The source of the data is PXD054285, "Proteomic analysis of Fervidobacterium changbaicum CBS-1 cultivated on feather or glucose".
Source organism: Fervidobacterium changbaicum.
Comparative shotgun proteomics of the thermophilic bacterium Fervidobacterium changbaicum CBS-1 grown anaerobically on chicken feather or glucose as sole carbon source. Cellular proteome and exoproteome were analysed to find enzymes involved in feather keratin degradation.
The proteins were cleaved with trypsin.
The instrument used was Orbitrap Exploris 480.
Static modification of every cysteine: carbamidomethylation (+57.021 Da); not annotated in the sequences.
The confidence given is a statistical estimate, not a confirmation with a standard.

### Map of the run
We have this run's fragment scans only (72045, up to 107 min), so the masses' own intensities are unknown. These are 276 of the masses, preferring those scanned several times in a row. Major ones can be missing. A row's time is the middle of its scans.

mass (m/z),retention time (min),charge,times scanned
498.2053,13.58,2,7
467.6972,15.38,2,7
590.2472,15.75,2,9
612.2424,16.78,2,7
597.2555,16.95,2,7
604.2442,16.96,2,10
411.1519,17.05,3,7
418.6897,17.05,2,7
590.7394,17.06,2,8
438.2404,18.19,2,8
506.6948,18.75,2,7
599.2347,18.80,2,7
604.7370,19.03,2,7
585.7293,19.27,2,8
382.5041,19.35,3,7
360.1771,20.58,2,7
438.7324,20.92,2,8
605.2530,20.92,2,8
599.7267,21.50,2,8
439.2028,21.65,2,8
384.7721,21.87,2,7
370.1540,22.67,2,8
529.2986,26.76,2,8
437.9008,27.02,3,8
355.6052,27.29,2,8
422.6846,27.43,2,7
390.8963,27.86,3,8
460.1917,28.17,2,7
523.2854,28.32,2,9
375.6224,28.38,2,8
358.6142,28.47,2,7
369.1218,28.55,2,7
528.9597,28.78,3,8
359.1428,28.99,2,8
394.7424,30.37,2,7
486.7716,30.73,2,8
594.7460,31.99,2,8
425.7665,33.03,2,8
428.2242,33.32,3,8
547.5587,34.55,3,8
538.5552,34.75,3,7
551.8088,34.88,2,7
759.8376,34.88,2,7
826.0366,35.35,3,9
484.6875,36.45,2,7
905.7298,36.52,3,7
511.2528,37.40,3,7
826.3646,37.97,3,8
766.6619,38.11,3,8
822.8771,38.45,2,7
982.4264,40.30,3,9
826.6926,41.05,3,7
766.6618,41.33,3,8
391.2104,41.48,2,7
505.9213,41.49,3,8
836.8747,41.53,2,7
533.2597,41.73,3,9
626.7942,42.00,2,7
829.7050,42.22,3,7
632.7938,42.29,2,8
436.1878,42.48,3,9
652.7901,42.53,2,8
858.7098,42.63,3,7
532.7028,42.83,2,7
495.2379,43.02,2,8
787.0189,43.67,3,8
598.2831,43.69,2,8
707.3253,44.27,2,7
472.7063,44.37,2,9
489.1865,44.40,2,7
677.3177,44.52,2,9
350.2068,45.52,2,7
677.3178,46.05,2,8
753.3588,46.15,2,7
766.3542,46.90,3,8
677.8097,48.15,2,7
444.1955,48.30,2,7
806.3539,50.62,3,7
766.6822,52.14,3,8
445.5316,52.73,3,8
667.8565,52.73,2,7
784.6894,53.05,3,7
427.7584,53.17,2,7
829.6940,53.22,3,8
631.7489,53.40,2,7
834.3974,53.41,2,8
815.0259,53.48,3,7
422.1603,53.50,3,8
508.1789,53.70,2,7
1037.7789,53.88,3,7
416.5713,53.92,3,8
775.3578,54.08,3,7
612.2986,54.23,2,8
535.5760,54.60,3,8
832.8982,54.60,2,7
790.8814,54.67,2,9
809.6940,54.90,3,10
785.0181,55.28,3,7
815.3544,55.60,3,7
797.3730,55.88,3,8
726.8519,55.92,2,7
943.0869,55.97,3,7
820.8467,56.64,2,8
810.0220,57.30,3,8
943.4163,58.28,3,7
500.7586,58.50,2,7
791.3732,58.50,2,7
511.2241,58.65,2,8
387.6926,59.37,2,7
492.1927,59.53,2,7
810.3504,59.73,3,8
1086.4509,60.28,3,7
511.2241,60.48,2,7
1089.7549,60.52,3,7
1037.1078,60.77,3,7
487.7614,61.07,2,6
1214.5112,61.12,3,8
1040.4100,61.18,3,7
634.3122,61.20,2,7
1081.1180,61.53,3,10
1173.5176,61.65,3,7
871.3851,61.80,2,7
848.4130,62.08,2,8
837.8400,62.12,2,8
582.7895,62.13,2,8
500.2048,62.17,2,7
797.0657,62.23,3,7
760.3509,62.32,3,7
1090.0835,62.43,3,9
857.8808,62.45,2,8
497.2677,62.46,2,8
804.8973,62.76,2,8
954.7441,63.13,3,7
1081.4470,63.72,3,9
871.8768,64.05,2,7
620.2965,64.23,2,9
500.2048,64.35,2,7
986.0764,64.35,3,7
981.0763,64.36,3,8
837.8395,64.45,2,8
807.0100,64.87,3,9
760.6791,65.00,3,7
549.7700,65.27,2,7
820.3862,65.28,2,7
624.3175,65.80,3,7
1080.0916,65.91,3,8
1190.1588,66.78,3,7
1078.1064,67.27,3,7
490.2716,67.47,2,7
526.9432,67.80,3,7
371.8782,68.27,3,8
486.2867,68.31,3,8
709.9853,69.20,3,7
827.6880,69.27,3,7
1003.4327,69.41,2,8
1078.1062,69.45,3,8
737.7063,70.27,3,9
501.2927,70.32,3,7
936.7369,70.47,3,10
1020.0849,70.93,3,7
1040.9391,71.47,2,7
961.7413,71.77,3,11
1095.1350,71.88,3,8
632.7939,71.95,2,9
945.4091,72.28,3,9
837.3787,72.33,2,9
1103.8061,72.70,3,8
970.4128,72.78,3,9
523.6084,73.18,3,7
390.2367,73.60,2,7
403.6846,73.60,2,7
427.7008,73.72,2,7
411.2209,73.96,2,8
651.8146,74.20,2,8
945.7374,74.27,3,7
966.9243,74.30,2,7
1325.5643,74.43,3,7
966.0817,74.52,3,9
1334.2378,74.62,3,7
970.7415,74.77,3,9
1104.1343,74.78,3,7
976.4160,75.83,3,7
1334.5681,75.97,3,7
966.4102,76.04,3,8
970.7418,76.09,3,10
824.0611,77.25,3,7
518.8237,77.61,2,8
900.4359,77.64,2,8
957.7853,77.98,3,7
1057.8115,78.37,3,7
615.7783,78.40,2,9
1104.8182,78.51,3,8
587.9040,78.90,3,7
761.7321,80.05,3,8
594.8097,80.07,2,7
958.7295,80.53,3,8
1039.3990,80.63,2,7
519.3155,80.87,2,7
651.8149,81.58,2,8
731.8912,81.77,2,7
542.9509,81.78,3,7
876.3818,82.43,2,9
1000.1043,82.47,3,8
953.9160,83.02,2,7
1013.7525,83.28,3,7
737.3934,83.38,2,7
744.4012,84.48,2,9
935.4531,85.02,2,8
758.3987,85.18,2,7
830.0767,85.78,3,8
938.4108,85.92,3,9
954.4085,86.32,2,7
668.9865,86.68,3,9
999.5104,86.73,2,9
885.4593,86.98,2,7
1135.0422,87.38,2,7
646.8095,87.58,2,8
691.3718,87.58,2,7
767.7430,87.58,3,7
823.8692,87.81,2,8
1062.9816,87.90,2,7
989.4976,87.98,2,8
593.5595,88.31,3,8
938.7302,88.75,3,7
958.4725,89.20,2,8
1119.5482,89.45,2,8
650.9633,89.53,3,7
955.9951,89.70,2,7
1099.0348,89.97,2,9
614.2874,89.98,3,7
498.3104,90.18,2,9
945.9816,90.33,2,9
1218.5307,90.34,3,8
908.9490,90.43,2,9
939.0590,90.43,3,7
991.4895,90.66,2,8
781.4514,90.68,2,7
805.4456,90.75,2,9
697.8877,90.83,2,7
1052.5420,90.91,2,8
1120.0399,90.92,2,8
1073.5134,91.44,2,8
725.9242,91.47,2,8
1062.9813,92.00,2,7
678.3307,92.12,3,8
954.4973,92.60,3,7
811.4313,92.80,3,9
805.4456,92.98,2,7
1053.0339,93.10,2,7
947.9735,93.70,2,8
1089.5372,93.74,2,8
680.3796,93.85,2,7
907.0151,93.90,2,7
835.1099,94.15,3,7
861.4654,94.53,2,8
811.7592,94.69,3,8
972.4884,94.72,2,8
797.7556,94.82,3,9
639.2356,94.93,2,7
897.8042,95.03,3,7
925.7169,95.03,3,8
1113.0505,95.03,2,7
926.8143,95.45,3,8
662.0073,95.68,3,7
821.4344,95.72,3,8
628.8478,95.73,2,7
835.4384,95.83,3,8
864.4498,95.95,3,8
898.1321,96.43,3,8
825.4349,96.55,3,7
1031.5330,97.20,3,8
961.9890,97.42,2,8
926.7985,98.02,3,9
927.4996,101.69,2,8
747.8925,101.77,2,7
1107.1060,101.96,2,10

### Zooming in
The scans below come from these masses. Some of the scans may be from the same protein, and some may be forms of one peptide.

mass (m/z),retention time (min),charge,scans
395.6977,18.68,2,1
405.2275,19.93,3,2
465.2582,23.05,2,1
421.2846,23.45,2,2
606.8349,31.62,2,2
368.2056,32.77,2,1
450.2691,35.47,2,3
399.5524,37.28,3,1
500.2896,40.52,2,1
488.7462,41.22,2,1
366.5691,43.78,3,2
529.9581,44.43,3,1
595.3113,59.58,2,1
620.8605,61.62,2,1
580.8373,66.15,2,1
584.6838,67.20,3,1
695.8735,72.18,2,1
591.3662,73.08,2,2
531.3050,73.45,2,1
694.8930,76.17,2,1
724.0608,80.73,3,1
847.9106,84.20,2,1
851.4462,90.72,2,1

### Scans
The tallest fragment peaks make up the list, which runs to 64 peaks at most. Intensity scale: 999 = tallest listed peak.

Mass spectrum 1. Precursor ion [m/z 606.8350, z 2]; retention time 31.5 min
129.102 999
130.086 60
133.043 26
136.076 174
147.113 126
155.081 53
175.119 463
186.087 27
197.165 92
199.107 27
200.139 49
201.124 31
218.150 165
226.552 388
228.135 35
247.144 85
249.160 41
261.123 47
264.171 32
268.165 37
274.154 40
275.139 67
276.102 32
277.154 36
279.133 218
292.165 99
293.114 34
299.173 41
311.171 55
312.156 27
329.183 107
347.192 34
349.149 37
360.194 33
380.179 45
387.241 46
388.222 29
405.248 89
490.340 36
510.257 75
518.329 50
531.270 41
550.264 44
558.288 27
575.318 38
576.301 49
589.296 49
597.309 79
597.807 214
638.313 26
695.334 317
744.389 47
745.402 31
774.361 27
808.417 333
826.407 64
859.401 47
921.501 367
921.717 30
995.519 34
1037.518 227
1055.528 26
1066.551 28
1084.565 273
Explained peaks: {"y1 +K": 147.11, "y2 +A": 218.15, "y3 +E": 347.19, "y4 +Y": 510.26, "y5 +Q": 638.31, "y6 +G": 695.33, "y7 +I": 808.42, "y8 +I": 921.50, "y9 +Y": 1084.57, "b2 +KY": 292.17, "b3 +I": 405.25, "b4 +I": 518.33, "b8": 995.52, "b9 +A": 1066.55, "y1-H2O": 129.10, "y1-NH3": 130.09, "y2-H2O": 200.14, "y2-NH3": 201.12, "y3-H2O": 329.18, "b2-H2O": 274.15, "b2-NH3": 275.14, "b3-H2O": 387.24, "b3-NH3": 388.22, "a2": 264.17, "a4": 490.34, "internal IGQ": 299.17, "internal GQY": 349.15, "Y immonium": 136.08}
Candidate: KYIIGQYEAK (99%)
Protein: ATP-dependent protease ATPase subunit HslU (hslU, A0ABX5QTI0)

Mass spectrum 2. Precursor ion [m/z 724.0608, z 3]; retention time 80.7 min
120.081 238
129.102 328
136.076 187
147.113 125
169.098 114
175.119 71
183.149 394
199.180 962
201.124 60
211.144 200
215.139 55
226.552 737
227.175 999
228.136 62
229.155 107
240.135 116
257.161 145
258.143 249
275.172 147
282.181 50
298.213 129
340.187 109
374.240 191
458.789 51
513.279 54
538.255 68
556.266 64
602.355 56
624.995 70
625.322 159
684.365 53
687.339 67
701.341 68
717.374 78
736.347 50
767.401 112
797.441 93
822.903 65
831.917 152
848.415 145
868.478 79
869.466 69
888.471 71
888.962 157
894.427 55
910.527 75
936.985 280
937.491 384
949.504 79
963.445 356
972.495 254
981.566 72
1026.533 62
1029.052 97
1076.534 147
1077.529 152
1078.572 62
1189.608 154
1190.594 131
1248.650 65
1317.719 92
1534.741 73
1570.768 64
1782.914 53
Explained peaks: {"y1 +K": 147.11, "y2 +Q": 275.17, "y3 +V": 374.24, "y5 +EV": 602.36, "y6 +D": 717.37, "y7 +M": 848.42, "y8 +D": 963.45, "y9 +I": 1076.53, "y10 +L": 1189.61, "y11 +K": 1317.72, "y13++ +SE": 767.40, "y14++ +E": 831.92, "y15++ +I": 888.47, "y16++ +P": 936.99, "y16+++": 625.00, "y17++ +A": 972.50, "y18++ +L": 1029.05, "b2 +IL": 227.18, "b3 +A": 298.21, "b9": 981.57, "y1-H2O": 129.10, "y2-H2O": 257.16, "y2-NH3": 258.14, "y14-H2O++": 822.90, "a2": 199.18, "internal AP": 169.10, "internal PI-CO": 183.15, "internal PI": 211.14, "internal VQ": 228.14, "internal LAP": 282.18, "internal PIE": 340.19, "internal PIESE": 556.27, "y16++ 13C": 937.49, "y9 13C": 1077.53}
Candidate: ILAPIESEKLIDMDEVVQK (99%)
Protein: ATP-dependent protease ATPase subunit HslU (hslU, A0ABX5QTI0)

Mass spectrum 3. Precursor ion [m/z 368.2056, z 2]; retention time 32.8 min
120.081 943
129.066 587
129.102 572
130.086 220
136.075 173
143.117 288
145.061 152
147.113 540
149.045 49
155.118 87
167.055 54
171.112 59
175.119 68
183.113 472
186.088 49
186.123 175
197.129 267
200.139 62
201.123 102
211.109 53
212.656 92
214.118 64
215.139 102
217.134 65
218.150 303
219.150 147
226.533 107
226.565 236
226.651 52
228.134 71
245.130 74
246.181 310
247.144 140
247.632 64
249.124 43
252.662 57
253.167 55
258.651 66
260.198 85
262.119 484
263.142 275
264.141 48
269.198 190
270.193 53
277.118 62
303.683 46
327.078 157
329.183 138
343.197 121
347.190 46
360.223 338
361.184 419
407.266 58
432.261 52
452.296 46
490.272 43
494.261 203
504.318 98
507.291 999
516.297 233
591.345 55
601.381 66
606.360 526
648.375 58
Explained peaks: {"y1 +K": 147.11, "y2 +L": 260.20, "y3 +F": 407.27, "y4 +P": 504.32, "y4++": 252.66, "y5 +S": 591.35, "y6 +G": 648.38, "b2 +SG": 145.06, "y1-H2O": 129.10, "y1-NH3": 130.09, "F immonium": 120.08}
Candidate: SGSPFLK (90%)
Protein: ATP-dependent protease ATPase subunit HslU (hslU, A0ABX5QTI0)

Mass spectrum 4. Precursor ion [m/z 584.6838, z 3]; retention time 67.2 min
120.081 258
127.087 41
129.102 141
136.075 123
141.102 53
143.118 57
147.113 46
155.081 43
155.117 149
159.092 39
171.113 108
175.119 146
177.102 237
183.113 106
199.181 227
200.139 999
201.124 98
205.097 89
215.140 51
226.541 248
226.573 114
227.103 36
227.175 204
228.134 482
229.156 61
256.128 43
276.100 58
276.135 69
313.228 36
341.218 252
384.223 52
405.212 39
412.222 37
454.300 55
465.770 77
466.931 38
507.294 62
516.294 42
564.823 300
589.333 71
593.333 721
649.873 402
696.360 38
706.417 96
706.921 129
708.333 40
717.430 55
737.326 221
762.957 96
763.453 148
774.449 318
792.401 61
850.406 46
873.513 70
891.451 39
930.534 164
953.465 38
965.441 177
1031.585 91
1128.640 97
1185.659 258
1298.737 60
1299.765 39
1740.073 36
Explained peaks: {"y1 +R": 175.12, "y5": 589.33, "y6 +K": 717.43, "y7 +G": 774.45, "y8 +V": 873.51, "y9 +G": 930.53, "y9++": 465.77, "y10 +T": 1031.59, "y10++": 516.29, "y11 +P": 1128.64, "y11++": 564.82, "y12 +G": 1185.66, "y12++": 593.33, "y13 +I": 1298.74, "y13++": 649.87, "y14++ +L": 706.42, "y15++ +L": 762.96, "b2 +NI": 228.13, "b3 +L": 341.22, "b4 +L": 454.30, "y10-H2O++": 507.29, "a2": 200.14, "a3": 313.23, "internal GP-CO": 127.09, "internal IG-CO": 143.12, "internal GP": 155.08, "internal IG": 171.11, "internal IL-CO": 199.18, "internal IL": 227.18, "internal GPT": 256.13, "internal PTGVG": 412.22, "y14++ 13C": 706.92, "y15++ 13C": 763.45}
Candidate: NILLIGPTGVGKTEIAR (99%)
Protein: ATP-dependent protease ATPase subunit HslU (hslU, A0ABX5QTI0)

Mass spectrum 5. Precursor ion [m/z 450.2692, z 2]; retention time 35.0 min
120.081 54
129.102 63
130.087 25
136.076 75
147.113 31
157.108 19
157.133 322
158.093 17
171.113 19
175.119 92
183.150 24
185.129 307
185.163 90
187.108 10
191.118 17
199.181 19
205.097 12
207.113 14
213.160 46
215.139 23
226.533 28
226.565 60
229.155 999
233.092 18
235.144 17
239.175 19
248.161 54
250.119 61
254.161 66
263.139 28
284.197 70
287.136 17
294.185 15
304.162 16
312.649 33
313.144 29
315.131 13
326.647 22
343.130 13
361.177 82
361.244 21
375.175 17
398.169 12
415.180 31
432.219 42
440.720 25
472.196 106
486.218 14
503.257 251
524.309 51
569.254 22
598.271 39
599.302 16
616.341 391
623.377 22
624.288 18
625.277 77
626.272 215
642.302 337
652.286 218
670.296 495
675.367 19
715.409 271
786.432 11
Explained peaks: {"y1 +R": 175.12, "y2 +E": 304.16, "y3 +Q": 432.22, "y4 +A": 503.26, "y5 +L": 616.34, "y6 +V": 715.41, "b2 +AL": 185.13, "b3 +V": 284.20, "y1-H2O": 157.11, "y1-NH3": 158.09, "y2-NH3": 287.14, "a2": 157.13}
Candidate: ALVLAQER (99%)
Protein: ATP-dependent protease ATPase subunit HslU (hslU, A0ABX5QTI0)

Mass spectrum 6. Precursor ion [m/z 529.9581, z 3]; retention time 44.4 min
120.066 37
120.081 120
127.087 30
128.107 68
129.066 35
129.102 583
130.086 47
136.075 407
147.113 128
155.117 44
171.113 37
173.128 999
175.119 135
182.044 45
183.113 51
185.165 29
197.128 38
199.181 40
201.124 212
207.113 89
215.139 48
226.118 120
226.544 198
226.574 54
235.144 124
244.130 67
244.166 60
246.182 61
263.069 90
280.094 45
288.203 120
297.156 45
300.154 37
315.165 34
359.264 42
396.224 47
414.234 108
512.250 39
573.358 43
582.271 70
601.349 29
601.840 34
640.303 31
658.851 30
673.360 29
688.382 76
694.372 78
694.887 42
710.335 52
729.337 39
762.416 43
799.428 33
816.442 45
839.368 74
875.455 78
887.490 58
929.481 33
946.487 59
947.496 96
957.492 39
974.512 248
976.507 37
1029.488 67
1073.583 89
Explained peaks: {"y1 +K": 147.11, "y2 +V": 246.18, "y3 +I": 359.26, "y5 +VD": 573.36, "y6 +D": 688.38, "y7 +Q": 816.44, "y8 +A": 887.49, "y9 +S": 974.51, "y10 +V": 1073.58, "y11++ +K": 601.35, "y12++ +D": 658.85, "y13++ +A": 694.37, "b2 +TV": 201.12, "y1-H2O": 129.10, "y1-NH3": 130.09, "y7-NH3": 799.43, "y9-NH3": 957.49, "b2-H2O": 183.11, "a2": 173.13, "a3": 244.17, "internal ADK": 315.17, "internal VADK": 414.23}
Candidate: TVADKVSAQDVDIVK (99%)
Protein: Uncharacterized protein (CBS1_04415, A0ABX5QRD9)

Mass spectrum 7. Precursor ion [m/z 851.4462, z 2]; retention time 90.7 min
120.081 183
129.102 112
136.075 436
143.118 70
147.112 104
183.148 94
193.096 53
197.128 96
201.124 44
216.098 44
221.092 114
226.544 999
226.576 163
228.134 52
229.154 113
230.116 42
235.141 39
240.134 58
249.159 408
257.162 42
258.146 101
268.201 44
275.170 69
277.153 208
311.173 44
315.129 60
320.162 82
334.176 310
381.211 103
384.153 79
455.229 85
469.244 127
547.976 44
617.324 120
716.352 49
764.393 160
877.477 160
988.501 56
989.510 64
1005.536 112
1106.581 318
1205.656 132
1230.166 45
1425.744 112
Explained peaks: {"y1 +K": 147.11, "y2 +Q": 275.17, "y5 +NEV": 617.32, "y6 +F": 764.39, "y7 +L": 877.48, "y8 +Q": 1005.54, "y9 +T": 1106.58, "y10 +V": 1205.66, "y12 +GY": 1425.74, "b2 +LY": 277.15, "b3 +G": 334.18, "y1-H2O": 129.10, "y2-H2O": 257.16, "y2-NH3": 258.15, "y8-NH3": 988.50, "a2": 249.16, "internal YG-CO": 193.10, "internal VT": 201.12, "internal YG": 221.09, "internal VQ": 228.13, "internal GYV": 320.16, "internal YGY": 384.15, "F immonium": 120.08, "Y immonium": 136.08, "y8-NH3 13C": 989.51}
Candidate: LYGYVTQLFNEVQK (99%)
Protein: Uncharacterized protein (CBS1_04415, A0ABX5QRD9)

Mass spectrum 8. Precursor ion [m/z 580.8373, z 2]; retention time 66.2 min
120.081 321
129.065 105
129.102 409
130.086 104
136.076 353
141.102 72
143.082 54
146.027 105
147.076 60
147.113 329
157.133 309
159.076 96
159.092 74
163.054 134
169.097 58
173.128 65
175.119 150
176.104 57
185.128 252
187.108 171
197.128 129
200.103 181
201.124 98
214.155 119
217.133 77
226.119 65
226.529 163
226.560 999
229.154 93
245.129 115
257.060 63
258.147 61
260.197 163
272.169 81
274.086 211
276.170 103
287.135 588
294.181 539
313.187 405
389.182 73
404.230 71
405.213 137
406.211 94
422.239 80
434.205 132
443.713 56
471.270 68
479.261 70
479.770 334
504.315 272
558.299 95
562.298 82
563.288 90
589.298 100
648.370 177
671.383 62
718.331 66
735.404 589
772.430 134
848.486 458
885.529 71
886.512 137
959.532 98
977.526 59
Compared with scan 3, the neutral mass is about 425.26 Da heavier. Recurring here: that scan's y1, y2, y4 and y6.
Explained peaks: {"y1 +K": 147.11, "y2 +L": 260.20, "y4 +PF": 504.32, "y6 +GS": 648.37, "y7 +S": 735.40, "y8 +L": 848.49, "b2 +LA": 185.13, "b3 +Q": 313.19, "y1-H2O": 129.10, "y1-NH3": 130.09, "y9-H2O++": 479.77, "a2": 157.13, "internal GSPF": 389.18, "F immonium": 120.08}
Candidate: LAQLSGSPFLK (99%)
Protein: ATP-dependent protease ATPase subunit HslU (hslU, A0ABX5QTI0)

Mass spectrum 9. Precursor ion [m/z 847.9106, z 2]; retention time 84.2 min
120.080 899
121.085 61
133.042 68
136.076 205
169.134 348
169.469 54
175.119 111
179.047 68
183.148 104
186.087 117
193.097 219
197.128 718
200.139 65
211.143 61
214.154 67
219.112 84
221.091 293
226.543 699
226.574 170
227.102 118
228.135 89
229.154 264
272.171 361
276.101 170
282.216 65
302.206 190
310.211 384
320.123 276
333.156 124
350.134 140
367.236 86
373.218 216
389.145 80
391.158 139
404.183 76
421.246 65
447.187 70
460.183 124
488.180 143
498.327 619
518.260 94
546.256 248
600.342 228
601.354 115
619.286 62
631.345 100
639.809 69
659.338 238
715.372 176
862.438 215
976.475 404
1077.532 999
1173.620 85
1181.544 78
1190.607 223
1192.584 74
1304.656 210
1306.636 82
Explained peaks: {"y1 +R": 175.12, "y2 +P": 272.17, "y3 +T": 373.22, "y5 +NL": 600.34, "y6 +D": 715.37, "y7 +F": 862.44, "y8 +N": 976.48, "y9 +T": 1077.53, "y10 +L": 1190.61, "y11 +N": 1304.66, "b3 +GDF": 320.12, "b4 +A": 391.16, "b5-NH3": 488.18, "internal FAN": 333.16, "F immonium": 120.08, "F immonium 13C": 121.09}
Candidate: GDFANLTNFDNLTPR (99%)
Protein: ATP-dependent protease ATPase subunit HslU (hslU, A0ABX5QTI0)

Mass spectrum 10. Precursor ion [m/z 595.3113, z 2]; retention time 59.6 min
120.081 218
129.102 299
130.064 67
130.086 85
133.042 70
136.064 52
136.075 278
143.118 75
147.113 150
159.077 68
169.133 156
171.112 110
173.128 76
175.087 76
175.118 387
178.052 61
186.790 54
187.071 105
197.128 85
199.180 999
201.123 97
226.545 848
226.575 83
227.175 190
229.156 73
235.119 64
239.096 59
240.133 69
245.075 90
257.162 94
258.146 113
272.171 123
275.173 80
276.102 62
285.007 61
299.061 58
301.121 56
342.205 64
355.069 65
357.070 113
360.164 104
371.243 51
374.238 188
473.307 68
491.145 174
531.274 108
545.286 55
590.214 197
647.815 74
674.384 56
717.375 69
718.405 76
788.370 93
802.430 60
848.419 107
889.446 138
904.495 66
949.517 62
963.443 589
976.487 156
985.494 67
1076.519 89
Relative to scan 2, this peptide measures about 980.55 Da lighter. Shared peaks include that scan's b2, y1, y2, y3, y6, y7, y8 and y9.
Explained peaks: {"y1 +K": 147.11, "y2 +Q": 275.17, "y3 +V": 374.24, "y4 +V": 473.31, "y6 +DE": 717.38, "y7 +M": 848.42, "y8 +D": 963.44, "y9 +I": 1076.52, "b2 +LI": 227.18, "b3 +D": 342.21, "y1-H2O": 129.10, "y1-NH3": 130.09, "y2-H2O": 257.16, "y2-NH3": 258.15, "a2": 199.18, "internal DMDE": 491.15}
Candidate: LIDMDEVVQK (99%)
Protein: ATP-dependent protease ATPase subunit HslU (hslU, A0ABX5QTI0)

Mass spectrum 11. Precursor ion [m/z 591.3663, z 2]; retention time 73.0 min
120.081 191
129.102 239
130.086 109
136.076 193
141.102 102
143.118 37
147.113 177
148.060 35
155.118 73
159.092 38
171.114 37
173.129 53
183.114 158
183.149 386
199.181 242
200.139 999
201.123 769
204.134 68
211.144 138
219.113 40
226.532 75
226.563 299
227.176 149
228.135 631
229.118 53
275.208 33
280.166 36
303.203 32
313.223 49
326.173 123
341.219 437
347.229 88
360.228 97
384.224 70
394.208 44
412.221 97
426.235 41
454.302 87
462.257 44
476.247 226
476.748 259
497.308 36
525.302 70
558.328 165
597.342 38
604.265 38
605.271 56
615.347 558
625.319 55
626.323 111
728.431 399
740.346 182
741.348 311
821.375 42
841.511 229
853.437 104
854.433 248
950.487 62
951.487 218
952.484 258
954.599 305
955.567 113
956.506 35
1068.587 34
Compared with scan 4, the neutral mass is about 570.31 Da lighter. The peaks in common include scan 4's b2, b3 and b4. Shifted by that mass: scan 4's y6 to 147.11 (y1 here), y7 to 204.13 (y2 here), y8 to 303.20 (y3 here), y9 to 360.23 (y4 here), y11 to 558.33 (y6 here).
Explained peaks: {"y1 +K": 147.11, "y2 +G": 204.13, "y3 +V": 303.20, "y4 +G": 360.23, "y6 +PT": 558.33, "y7 +G": 615.35, "y8 +I": 728.43, "y9 +L": 841.51, "y10 +L": 954.60, "b2 +NI": 228.14, "b3 +L": 341.22, "b4 +L": 454.30, "y1-H2O": 129.10, "y1-NH3": 130.09, "y7-H2O": 597.34, "a2": 200.14, "a3": 313.22, "internal IG-CO": 143.12, "internal IG": 171.11, "internal IL-CO": 199.18, "internal IL": 227.18, "internal PTGVG": 412.22}
Candidate: NILLIGPTGVGK (99%)
Protein: ATP-dependent protease ATPase subunit HslU (hslU, A0ABX5QTI0)

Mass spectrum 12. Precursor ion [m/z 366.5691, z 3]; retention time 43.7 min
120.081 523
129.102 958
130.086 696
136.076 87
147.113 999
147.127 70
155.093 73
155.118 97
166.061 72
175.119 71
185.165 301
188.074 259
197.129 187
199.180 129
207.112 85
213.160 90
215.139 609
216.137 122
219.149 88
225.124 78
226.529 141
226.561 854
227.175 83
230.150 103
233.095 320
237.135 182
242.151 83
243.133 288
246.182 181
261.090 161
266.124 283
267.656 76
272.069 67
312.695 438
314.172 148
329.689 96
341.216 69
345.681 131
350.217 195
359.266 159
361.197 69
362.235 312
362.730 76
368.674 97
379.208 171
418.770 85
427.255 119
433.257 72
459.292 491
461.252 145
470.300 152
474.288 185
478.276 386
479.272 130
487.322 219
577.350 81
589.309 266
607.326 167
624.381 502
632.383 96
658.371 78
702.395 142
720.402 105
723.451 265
Explained peaks: {"y1 +K": 147.11, "y4 +PSK": 459.29, "y4++": 230.15, "b2 +IL": 227.18, "b4 +EA": 427.26, "y1-H2O": 129.10, "y1-NH3": 130.09, "a2": 199.18, "internal LEA": 314.17}
Candidate: ILEALVPSKK (80%); else none of these (20%)
Protein: ATP-dependent protease ATPase subunit HslU (hslU, A0ABX5QTI0), if the peptide is right

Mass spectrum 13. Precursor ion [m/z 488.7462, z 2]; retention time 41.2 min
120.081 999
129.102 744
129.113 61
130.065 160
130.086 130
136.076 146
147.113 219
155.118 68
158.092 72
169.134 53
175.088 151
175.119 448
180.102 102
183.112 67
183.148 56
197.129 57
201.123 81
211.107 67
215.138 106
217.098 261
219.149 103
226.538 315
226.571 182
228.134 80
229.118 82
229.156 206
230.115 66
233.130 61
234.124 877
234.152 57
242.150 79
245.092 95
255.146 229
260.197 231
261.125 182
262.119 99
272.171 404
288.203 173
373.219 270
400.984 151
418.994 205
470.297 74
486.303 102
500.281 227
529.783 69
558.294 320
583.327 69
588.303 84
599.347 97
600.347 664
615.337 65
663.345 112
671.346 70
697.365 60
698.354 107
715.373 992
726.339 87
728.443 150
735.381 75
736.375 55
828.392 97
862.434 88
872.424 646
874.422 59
Against scan 9, the neutral mass is about 718.33 Da lighter. The peaks in common include that scan's y1, y2, y3, y5, y6 and y7.
Explained peaks: {"y1 +R": 175.12, "y2 +P": 272.17, "y3 +T": 373.22, "y4 +L": 486.30, "y5 +N": 600.35, "y6 +D": 715.37, "y7 +F": 862.43, "b2 +NF": 262.12, "y1-NH3": 158.09, "y2-NH3": 255.15, "y6-H2O": 697.37, "b2-NH3": 245.09, "a2": 234.12, "internal LT-H2O": 197.13, "internal LT": 215.14, "internal NL": 228.13, "F immonium": 120.08, "R immonium": 129.11}
Candidate: NFDNLTPR (99%)
Protein: ATP-dependent protease ATPase subunit HslU (hslU, A0ABX5QTI0)

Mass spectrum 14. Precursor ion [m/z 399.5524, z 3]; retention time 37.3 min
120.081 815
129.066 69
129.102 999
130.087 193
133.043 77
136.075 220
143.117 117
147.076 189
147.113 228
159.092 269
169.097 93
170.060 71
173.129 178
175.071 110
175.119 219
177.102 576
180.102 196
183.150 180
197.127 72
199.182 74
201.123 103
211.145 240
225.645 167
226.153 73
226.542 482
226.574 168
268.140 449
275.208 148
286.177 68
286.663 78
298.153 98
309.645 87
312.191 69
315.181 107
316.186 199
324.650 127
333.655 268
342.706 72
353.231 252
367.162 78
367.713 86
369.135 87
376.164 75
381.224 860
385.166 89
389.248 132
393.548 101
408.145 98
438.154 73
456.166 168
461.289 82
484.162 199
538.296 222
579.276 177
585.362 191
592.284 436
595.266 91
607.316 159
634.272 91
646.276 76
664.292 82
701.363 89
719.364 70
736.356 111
Explained peaks: {"y1 +K": 147.11, "y2 +K": 275.21, "y3 +W": 461.29, "y5 +EE": 719.36, "b2 +[Gln->pyro-Glu]-QR": 268.14, "b3 +L": 381.22, "b5 +PE": 607.32, "b6 +E": 736.36, "y1-H2O": 129.10, "y1-NH3": 130.09, "y4-H2O++": 286.66, "y5-H2O": 701.36, "a3": 353.23, "parent-H2O+++": 393.55, "W immonium": 159.09}
Candidate: [Gln->pyro-Glu]-QRLPEEWKK (99%)
Protein: ATP-dependent protease ATPase subunit HslU (hslU, A0ABX5QTI0)

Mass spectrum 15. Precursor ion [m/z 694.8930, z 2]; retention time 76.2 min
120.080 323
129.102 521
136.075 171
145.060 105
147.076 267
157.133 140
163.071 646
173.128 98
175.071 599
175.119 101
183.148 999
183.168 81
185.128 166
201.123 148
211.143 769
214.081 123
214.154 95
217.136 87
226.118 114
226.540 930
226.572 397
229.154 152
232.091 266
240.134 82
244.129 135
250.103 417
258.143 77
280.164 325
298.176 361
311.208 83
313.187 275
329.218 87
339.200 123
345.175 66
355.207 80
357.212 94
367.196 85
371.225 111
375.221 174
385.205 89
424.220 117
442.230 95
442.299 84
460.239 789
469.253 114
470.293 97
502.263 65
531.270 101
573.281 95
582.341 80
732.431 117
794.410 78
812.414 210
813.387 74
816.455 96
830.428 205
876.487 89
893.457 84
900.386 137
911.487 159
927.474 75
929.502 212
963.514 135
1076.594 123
Compared with scan 8, the neutral mass is about 228.11 Da heavier. Recurring here: that scan's b2 and b3. Moved by the same mass: scan 8's y1 to 375.22 (y3 here), y4 to 732.43 (y6 here), y6 to 876.49 (y8 here), y7 to 963.51 (y9 here), y8 to 1076.59 (y10 here).
Explained peaks: {"y3 +KVE": 375.22, "y6 +PFL": 732.43, "y8 +GS": 876.49, "y9 +S": 963.51, "y10 +L": 1076.59, "b2 +LA": 185.13, "b3 +Q": 313.19, "y3-H2O": 357.21, "y4-H2O": 470.29, "a2": 157.13, "F immonium": 120.08}
Candidate: LAQLSGSPFLKVE (85%); else none of these (15%)
Protein: ATP-dependent protease ATPase subunit HslU (hslU, A0ABX5QTI0)

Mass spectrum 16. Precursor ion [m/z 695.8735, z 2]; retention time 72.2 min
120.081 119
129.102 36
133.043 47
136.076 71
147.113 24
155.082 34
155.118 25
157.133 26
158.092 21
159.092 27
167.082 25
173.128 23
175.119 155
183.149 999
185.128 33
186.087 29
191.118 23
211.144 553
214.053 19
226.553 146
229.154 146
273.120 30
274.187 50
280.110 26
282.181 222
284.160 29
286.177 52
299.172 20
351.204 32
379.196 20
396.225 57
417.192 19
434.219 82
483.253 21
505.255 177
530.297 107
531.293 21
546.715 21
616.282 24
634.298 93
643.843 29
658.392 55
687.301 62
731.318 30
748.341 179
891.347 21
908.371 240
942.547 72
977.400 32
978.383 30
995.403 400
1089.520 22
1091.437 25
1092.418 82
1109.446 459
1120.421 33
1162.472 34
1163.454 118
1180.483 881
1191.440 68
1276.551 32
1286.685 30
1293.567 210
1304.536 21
Explained peaks: -
Candidate: unknown

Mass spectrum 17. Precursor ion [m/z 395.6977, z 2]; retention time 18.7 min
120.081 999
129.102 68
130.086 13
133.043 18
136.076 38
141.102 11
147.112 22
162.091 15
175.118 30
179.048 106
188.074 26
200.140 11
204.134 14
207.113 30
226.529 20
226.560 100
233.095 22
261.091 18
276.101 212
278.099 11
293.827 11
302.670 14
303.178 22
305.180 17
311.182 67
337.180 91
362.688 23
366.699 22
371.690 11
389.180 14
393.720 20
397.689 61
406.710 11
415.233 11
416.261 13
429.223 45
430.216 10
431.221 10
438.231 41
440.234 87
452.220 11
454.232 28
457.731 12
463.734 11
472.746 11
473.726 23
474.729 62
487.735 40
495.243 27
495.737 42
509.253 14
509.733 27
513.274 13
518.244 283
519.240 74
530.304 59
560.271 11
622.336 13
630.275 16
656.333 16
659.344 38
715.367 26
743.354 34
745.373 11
Explained peaks: {"y1 +R": 175.12, "y3 +GA": 303.18, "y4 +I": 416.26, "y5 +N": 530.30, "y6 +E": 659.34, "b2 +ME": 261.09, "y5-NH3": 513.27, "a2": 233.10}
Candidate: MENIGAR (90%)
Protein: ATP-dependent protease ATPase subunit HslU (hslU, A0ABX5QTI0)

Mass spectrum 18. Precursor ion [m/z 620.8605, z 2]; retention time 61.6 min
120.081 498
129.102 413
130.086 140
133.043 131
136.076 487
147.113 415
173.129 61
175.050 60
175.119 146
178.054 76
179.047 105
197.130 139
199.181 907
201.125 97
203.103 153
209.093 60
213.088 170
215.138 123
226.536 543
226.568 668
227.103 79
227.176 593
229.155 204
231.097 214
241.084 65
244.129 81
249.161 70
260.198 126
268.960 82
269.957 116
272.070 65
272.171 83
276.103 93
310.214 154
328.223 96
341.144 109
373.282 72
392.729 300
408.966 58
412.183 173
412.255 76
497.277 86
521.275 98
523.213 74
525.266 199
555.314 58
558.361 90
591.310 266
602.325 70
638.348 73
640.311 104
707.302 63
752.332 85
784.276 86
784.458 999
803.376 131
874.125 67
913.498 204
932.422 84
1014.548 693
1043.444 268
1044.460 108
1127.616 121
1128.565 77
Explained peaks: {"y1 +K": 147.11, "y2 +L": 260.20, "y3 +L": 373.28, "y5 +NA": 558.36, "y7 +PE": 784.46, "y7++": 392.73, "y8 +E": 913.50, "y9 +T": 1014.55, "b2 +IL": 227.18, "b3 +T": 328.22, "y1-H2O": 129.10, "y1-NH3": 130.09, "y10-H2O++": 555.31, "b3-H2O": 310.21, "a2": 199.18, "internal LT-H2O": 197.13, "internal TE-CO": 203.10, "internal EP-H2O": 209.09, "internal TE-H2O": 213.09, "internal LT": 215.14, "internal EP": 227.10, "internal TE": 231.10, "internal PEN": 341.14, "internal PENA": 412.18, "internal NALL": 412.26, "internal PENAL": 525.27, "internal PENALL": 638.35}
Candidate: ILTEPENALLK (99%)
Protein: ATP-dependent protease ATPase subunit HslU (hslU, A0ABX5QTI0)

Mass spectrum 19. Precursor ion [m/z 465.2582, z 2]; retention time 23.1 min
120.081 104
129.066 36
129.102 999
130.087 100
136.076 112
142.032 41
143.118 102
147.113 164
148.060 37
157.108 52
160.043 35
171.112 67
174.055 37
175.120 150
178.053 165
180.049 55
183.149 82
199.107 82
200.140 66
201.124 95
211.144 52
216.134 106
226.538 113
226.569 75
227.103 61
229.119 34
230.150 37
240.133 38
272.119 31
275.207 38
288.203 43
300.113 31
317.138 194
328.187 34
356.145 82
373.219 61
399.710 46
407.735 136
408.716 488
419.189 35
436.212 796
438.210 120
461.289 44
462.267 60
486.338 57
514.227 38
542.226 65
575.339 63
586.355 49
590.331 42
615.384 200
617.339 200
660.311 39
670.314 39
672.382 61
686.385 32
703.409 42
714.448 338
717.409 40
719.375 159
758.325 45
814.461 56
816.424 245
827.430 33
Compared with scan 14, this peptide measures about 267.13 Da lighter. Recurring here: that scan's y1, y2, y3 and y5.
Explained peaks: {"y1 +K": 147.11, "y2 +K": 275.21, "y3 +W": 461.29, "y4 +E": 590.33, "y5 +E": 719.38, "y6 +P": 816.42, "y6++": 408.72, "b2 +LP": 211.14, "y1-H2O": 129.10, "y1-NH3": 130.09, "y6-H2O++": 399.71, "a2": 183.15, "internal PEE": 356.15, "internal PEEW": 542.23}
Candidate: LPEEWKK (99%)
Protein: ATP-dependent protease ATPase subunit HslU (hslU, A0ABX5QTI0)

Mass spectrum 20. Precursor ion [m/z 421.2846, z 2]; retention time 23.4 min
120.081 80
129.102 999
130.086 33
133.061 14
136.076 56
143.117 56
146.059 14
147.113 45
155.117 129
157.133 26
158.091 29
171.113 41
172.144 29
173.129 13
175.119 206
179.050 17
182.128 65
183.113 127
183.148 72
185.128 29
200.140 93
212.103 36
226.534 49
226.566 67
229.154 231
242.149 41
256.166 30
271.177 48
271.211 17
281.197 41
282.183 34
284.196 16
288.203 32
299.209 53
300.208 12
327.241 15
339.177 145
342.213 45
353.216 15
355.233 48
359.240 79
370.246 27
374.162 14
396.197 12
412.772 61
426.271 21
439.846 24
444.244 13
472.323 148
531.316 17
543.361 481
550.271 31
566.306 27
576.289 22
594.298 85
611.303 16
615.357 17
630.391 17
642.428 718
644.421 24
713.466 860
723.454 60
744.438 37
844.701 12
Explained peaks: {"y1 +R": 175.12, "y2 +I": 288.20, "y3 +A": 359.24, "y4 +I": 472.32, "y5 +A": 543.36, "y6 +V": 642.43, "y7 +A": 713.47, "b2 +KA": 200.14, "b3 +V": 299.21, "b4 +A": 370.25, "y1-NH3": 158.09, "y2-NH3": 271.18, "y3-NH3": 342.21, "b2-H2O": 182.13, "b2-NH3": 183.11, "b3-H2O": 281.20, "b3-NH3": 282.18, "b4-NH3": 353.22, "a2": 172.14, "a3": 271.21, "parent-NH3++": 412.77, "internal AV-CO": 143.12, "internal AI-CO": 157.13, "internal AV": 171.11, "internal AI": 185.13, "internal AVA": 242.15, "internal AIA": 256.17, "internal VAI": 284.20, "internal AVAI": 355.23}
Candidate: KAVAIAIR (99%)
Protein: ATP-dependent protease ATPase subunit HslU (hslU, A0ABX5QTI0)

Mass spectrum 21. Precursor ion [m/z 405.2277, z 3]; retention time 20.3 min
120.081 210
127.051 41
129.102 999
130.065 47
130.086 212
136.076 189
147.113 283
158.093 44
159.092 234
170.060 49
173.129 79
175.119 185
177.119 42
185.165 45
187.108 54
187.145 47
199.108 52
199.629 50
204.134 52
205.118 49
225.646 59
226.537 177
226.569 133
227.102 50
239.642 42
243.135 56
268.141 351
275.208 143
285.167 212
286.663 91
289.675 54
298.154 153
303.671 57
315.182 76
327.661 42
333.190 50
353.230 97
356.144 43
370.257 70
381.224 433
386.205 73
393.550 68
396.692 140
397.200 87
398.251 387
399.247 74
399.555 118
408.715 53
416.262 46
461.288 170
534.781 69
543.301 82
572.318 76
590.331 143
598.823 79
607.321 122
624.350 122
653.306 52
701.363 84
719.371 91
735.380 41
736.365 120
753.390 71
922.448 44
Relative to scan 14, this peptide measures about 17.03 Da heavier. Recurring here: scan 14's y1, y2, y3 and y5. Shifted by that mass: scan 14's b2 to 285.17, b3 to 398.25, b5 to 624.35, b6 to 753.39.
Explained peaks: {"y1 +K": 147.11, "y2 +K": 275.21, "y3 +W": 461.29, "y4 +E": 590.33, "y5 +E": 719.37, "y6++ +P": 408.72, "b2 +QR": 285.17, "b3 +L": 398.25, "b3++": 199.63, "b5 +PE": 624.35, "b6 +E": 753.39, "y1-H2O": 129.10, "y1-NH3": 130.09, "y4-H2O": 572.32, "y4-H2O++": 286.66, "y5-H2O": 701.36, "b2-NH3": 268.14, "b3-NH3": 381.22, "b4-NH3++": 239.64, "b5-NH3": 607.32, "b5-H2O++": 303.67, "b6-H2O": 735.38, "b6-NH3": 736.37, "b7-NH3": 922.45, "a3": 370.26, "parent-NH3+++": 399.56, "internal PE-CO": 199.11, "internal PE": 227.10, "internal WK": 315.18, "internal PEE": 356.14, "W immonium": 159.09}
Candidate: QRLPEEWKK (99%)
Protein: ATP-dependent protease ATPase subunit HslU (hslU, A0ABX5QTI0)

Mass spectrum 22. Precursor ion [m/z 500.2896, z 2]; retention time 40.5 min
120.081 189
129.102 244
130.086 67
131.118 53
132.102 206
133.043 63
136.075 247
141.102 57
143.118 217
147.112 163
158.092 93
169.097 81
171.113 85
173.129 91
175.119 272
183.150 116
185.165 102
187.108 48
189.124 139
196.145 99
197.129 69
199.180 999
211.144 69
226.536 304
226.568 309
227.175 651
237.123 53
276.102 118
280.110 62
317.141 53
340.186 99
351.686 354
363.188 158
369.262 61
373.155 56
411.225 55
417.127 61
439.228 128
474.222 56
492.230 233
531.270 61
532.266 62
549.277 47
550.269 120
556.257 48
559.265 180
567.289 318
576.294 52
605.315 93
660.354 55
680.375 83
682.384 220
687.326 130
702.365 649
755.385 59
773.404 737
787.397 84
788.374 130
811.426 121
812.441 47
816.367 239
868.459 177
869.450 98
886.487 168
Compared with scan 2, the neutral mass is about 1170.60 Da lighter. The peaks in common include that scan's b2 and y1. Moved by the same mass, divided by the ion's charge: that scan's y16++ to 351.69 (y6++ here).
Explained peaks: {"y1 +K": 147.11, "y3 +SE": 363.19, "y4 +E": 492.23, "y5 +I": 605.32, "y6 +P": 702.37, "y6++": 351.69, "y7 +A": 773.40, "y8 +L": 886.49, "b2 +IL": 227.18, "y1-H2O": 129.10, "y1-NH3": 130.09, "y4-H2O": 474.22, "y7-H2O": 755.39, "a2": 199.18, "internal AP-CO": 141.10, "internal AP": 169.10, "internal PI-CO": 183.15, "internal PI": 211.14, "internal PIE": 340.19, "internal APIE": 411.23, "internal PIESE": 556.26}
Candidate: ILAPIESEK (99%)
Protein: ATP-dependent protease ATPase subunit HslU (hslU, A0ABX5QTI0)

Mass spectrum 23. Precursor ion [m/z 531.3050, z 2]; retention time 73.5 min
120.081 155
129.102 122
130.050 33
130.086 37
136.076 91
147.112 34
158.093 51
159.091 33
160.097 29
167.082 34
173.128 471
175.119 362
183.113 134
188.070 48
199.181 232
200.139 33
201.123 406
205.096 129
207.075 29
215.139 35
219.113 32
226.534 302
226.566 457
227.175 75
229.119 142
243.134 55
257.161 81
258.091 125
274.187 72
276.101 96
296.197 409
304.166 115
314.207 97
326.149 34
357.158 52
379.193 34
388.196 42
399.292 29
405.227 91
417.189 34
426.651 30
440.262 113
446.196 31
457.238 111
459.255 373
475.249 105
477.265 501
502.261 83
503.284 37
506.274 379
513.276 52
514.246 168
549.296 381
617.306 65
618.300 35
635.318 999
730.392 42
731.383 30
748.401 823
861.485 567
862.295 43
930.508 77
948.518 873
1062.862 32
Explained peaks: {"y1 +R": 175.12, "y2 +V": 274.19, "y3 +M": 405.23, "y4 +T": 506.27, "y5 +E": 635.32, "y6 +I": 748.40, "y7 +L": 861.49, "y8 +S": 948.52, "b2 +IS": 201.12, "b3 +L": 314.21, "y1-NH3": 158.09, "y2-NH3": 257.16, "y3-NH3": 388.20, "y5-H2O": 617.31, "y6-H2O": 730.39, "y8-H2O": 930.51, "b2-H2O": 183.11, "b3-H2O": 296.20, "a2": 173.13, "internal LI-CO": 199.18, "internal IE-CO": 215.14, "internal LI": 227.18, "internal IE": 243.13}
Candidate: ISLIETMVR (99%)
Protein: Uncharacterized protein (CBS1_04415, A0ABX5QRD9)

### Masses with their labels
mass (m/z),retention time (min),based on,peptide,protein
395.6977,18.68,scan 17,MENIGAR,hslU
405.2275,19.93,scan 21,QRLPEEWKK,hslU
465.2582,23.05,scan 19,LPEEWKK,hslU
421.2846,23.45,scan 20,KAVAIAIR,hslU
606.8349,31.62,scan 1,KYIIGQYEAK,hslU
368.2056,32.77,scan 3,SGSPFLK,hslU
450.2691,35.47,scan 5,ALVLAQER,hslU
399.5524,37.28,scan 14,[Gln->pyro-Glu]-QRLPEEWKK,hslU
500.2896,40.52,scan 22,ILAPIESEK,hslU
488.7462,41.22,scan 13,NFDNLTPR,hslU
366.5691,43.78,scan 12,ILEALVPSKK (uncertain),"hslU, if the peptide is right"
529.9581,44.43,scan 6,TVADKVSAQDVDIVK,Uncharacterized protein (A0ABX5QRD9)
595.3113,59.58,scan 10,LIDMDEVVQK,hslU
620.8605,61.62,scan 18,ILTEPENALLK,hslU
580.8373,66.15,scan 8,LAQLSGSPFLK,hslU
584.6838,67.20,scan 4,NILLIGPTGVGKTEIAR,hslU
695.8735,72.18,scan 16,not assigned,-
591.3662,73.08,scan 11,NILLIGPTGVGK,hslU
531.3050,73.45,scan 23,ISLIETMVR,Uncharacterized protein (A0ABX5QRD9)
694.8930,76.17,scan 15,LAQLSGSPFLKVE,hslU
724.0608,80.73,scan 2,ILAPIESEKLIDMDEVVQK,hslU
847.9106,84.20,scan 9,GDFANLTNFDNLTPR,hslU
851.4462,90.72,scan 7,LYGYVTQLFNEVQK,Uncharacterized protein (A0ABX5QRD9)

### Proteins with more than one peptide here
- Scans 1, 2, 3, 4, 5, 8, 9, 10, 11, 13, 14, 15, 17, 18, 19, 20, 21 and 22: 17 peptides of ATP-dependent protease ATPase subunit HslU (hslU, A0ABX5QTI0). These scans cover residues 2-16, 24-41, 47-55, 61-77, 79-91, 248-274, 367-377 and 411-417 of its 466 residues. Scan 12 may belong here too.
- Scans 6, 7 and 23: 3 peptides of Uncharacterized protein (CBS1_04415, A0ABX5QRD9). These scans cover residues 366-394 and 399-407 of its 415 residues.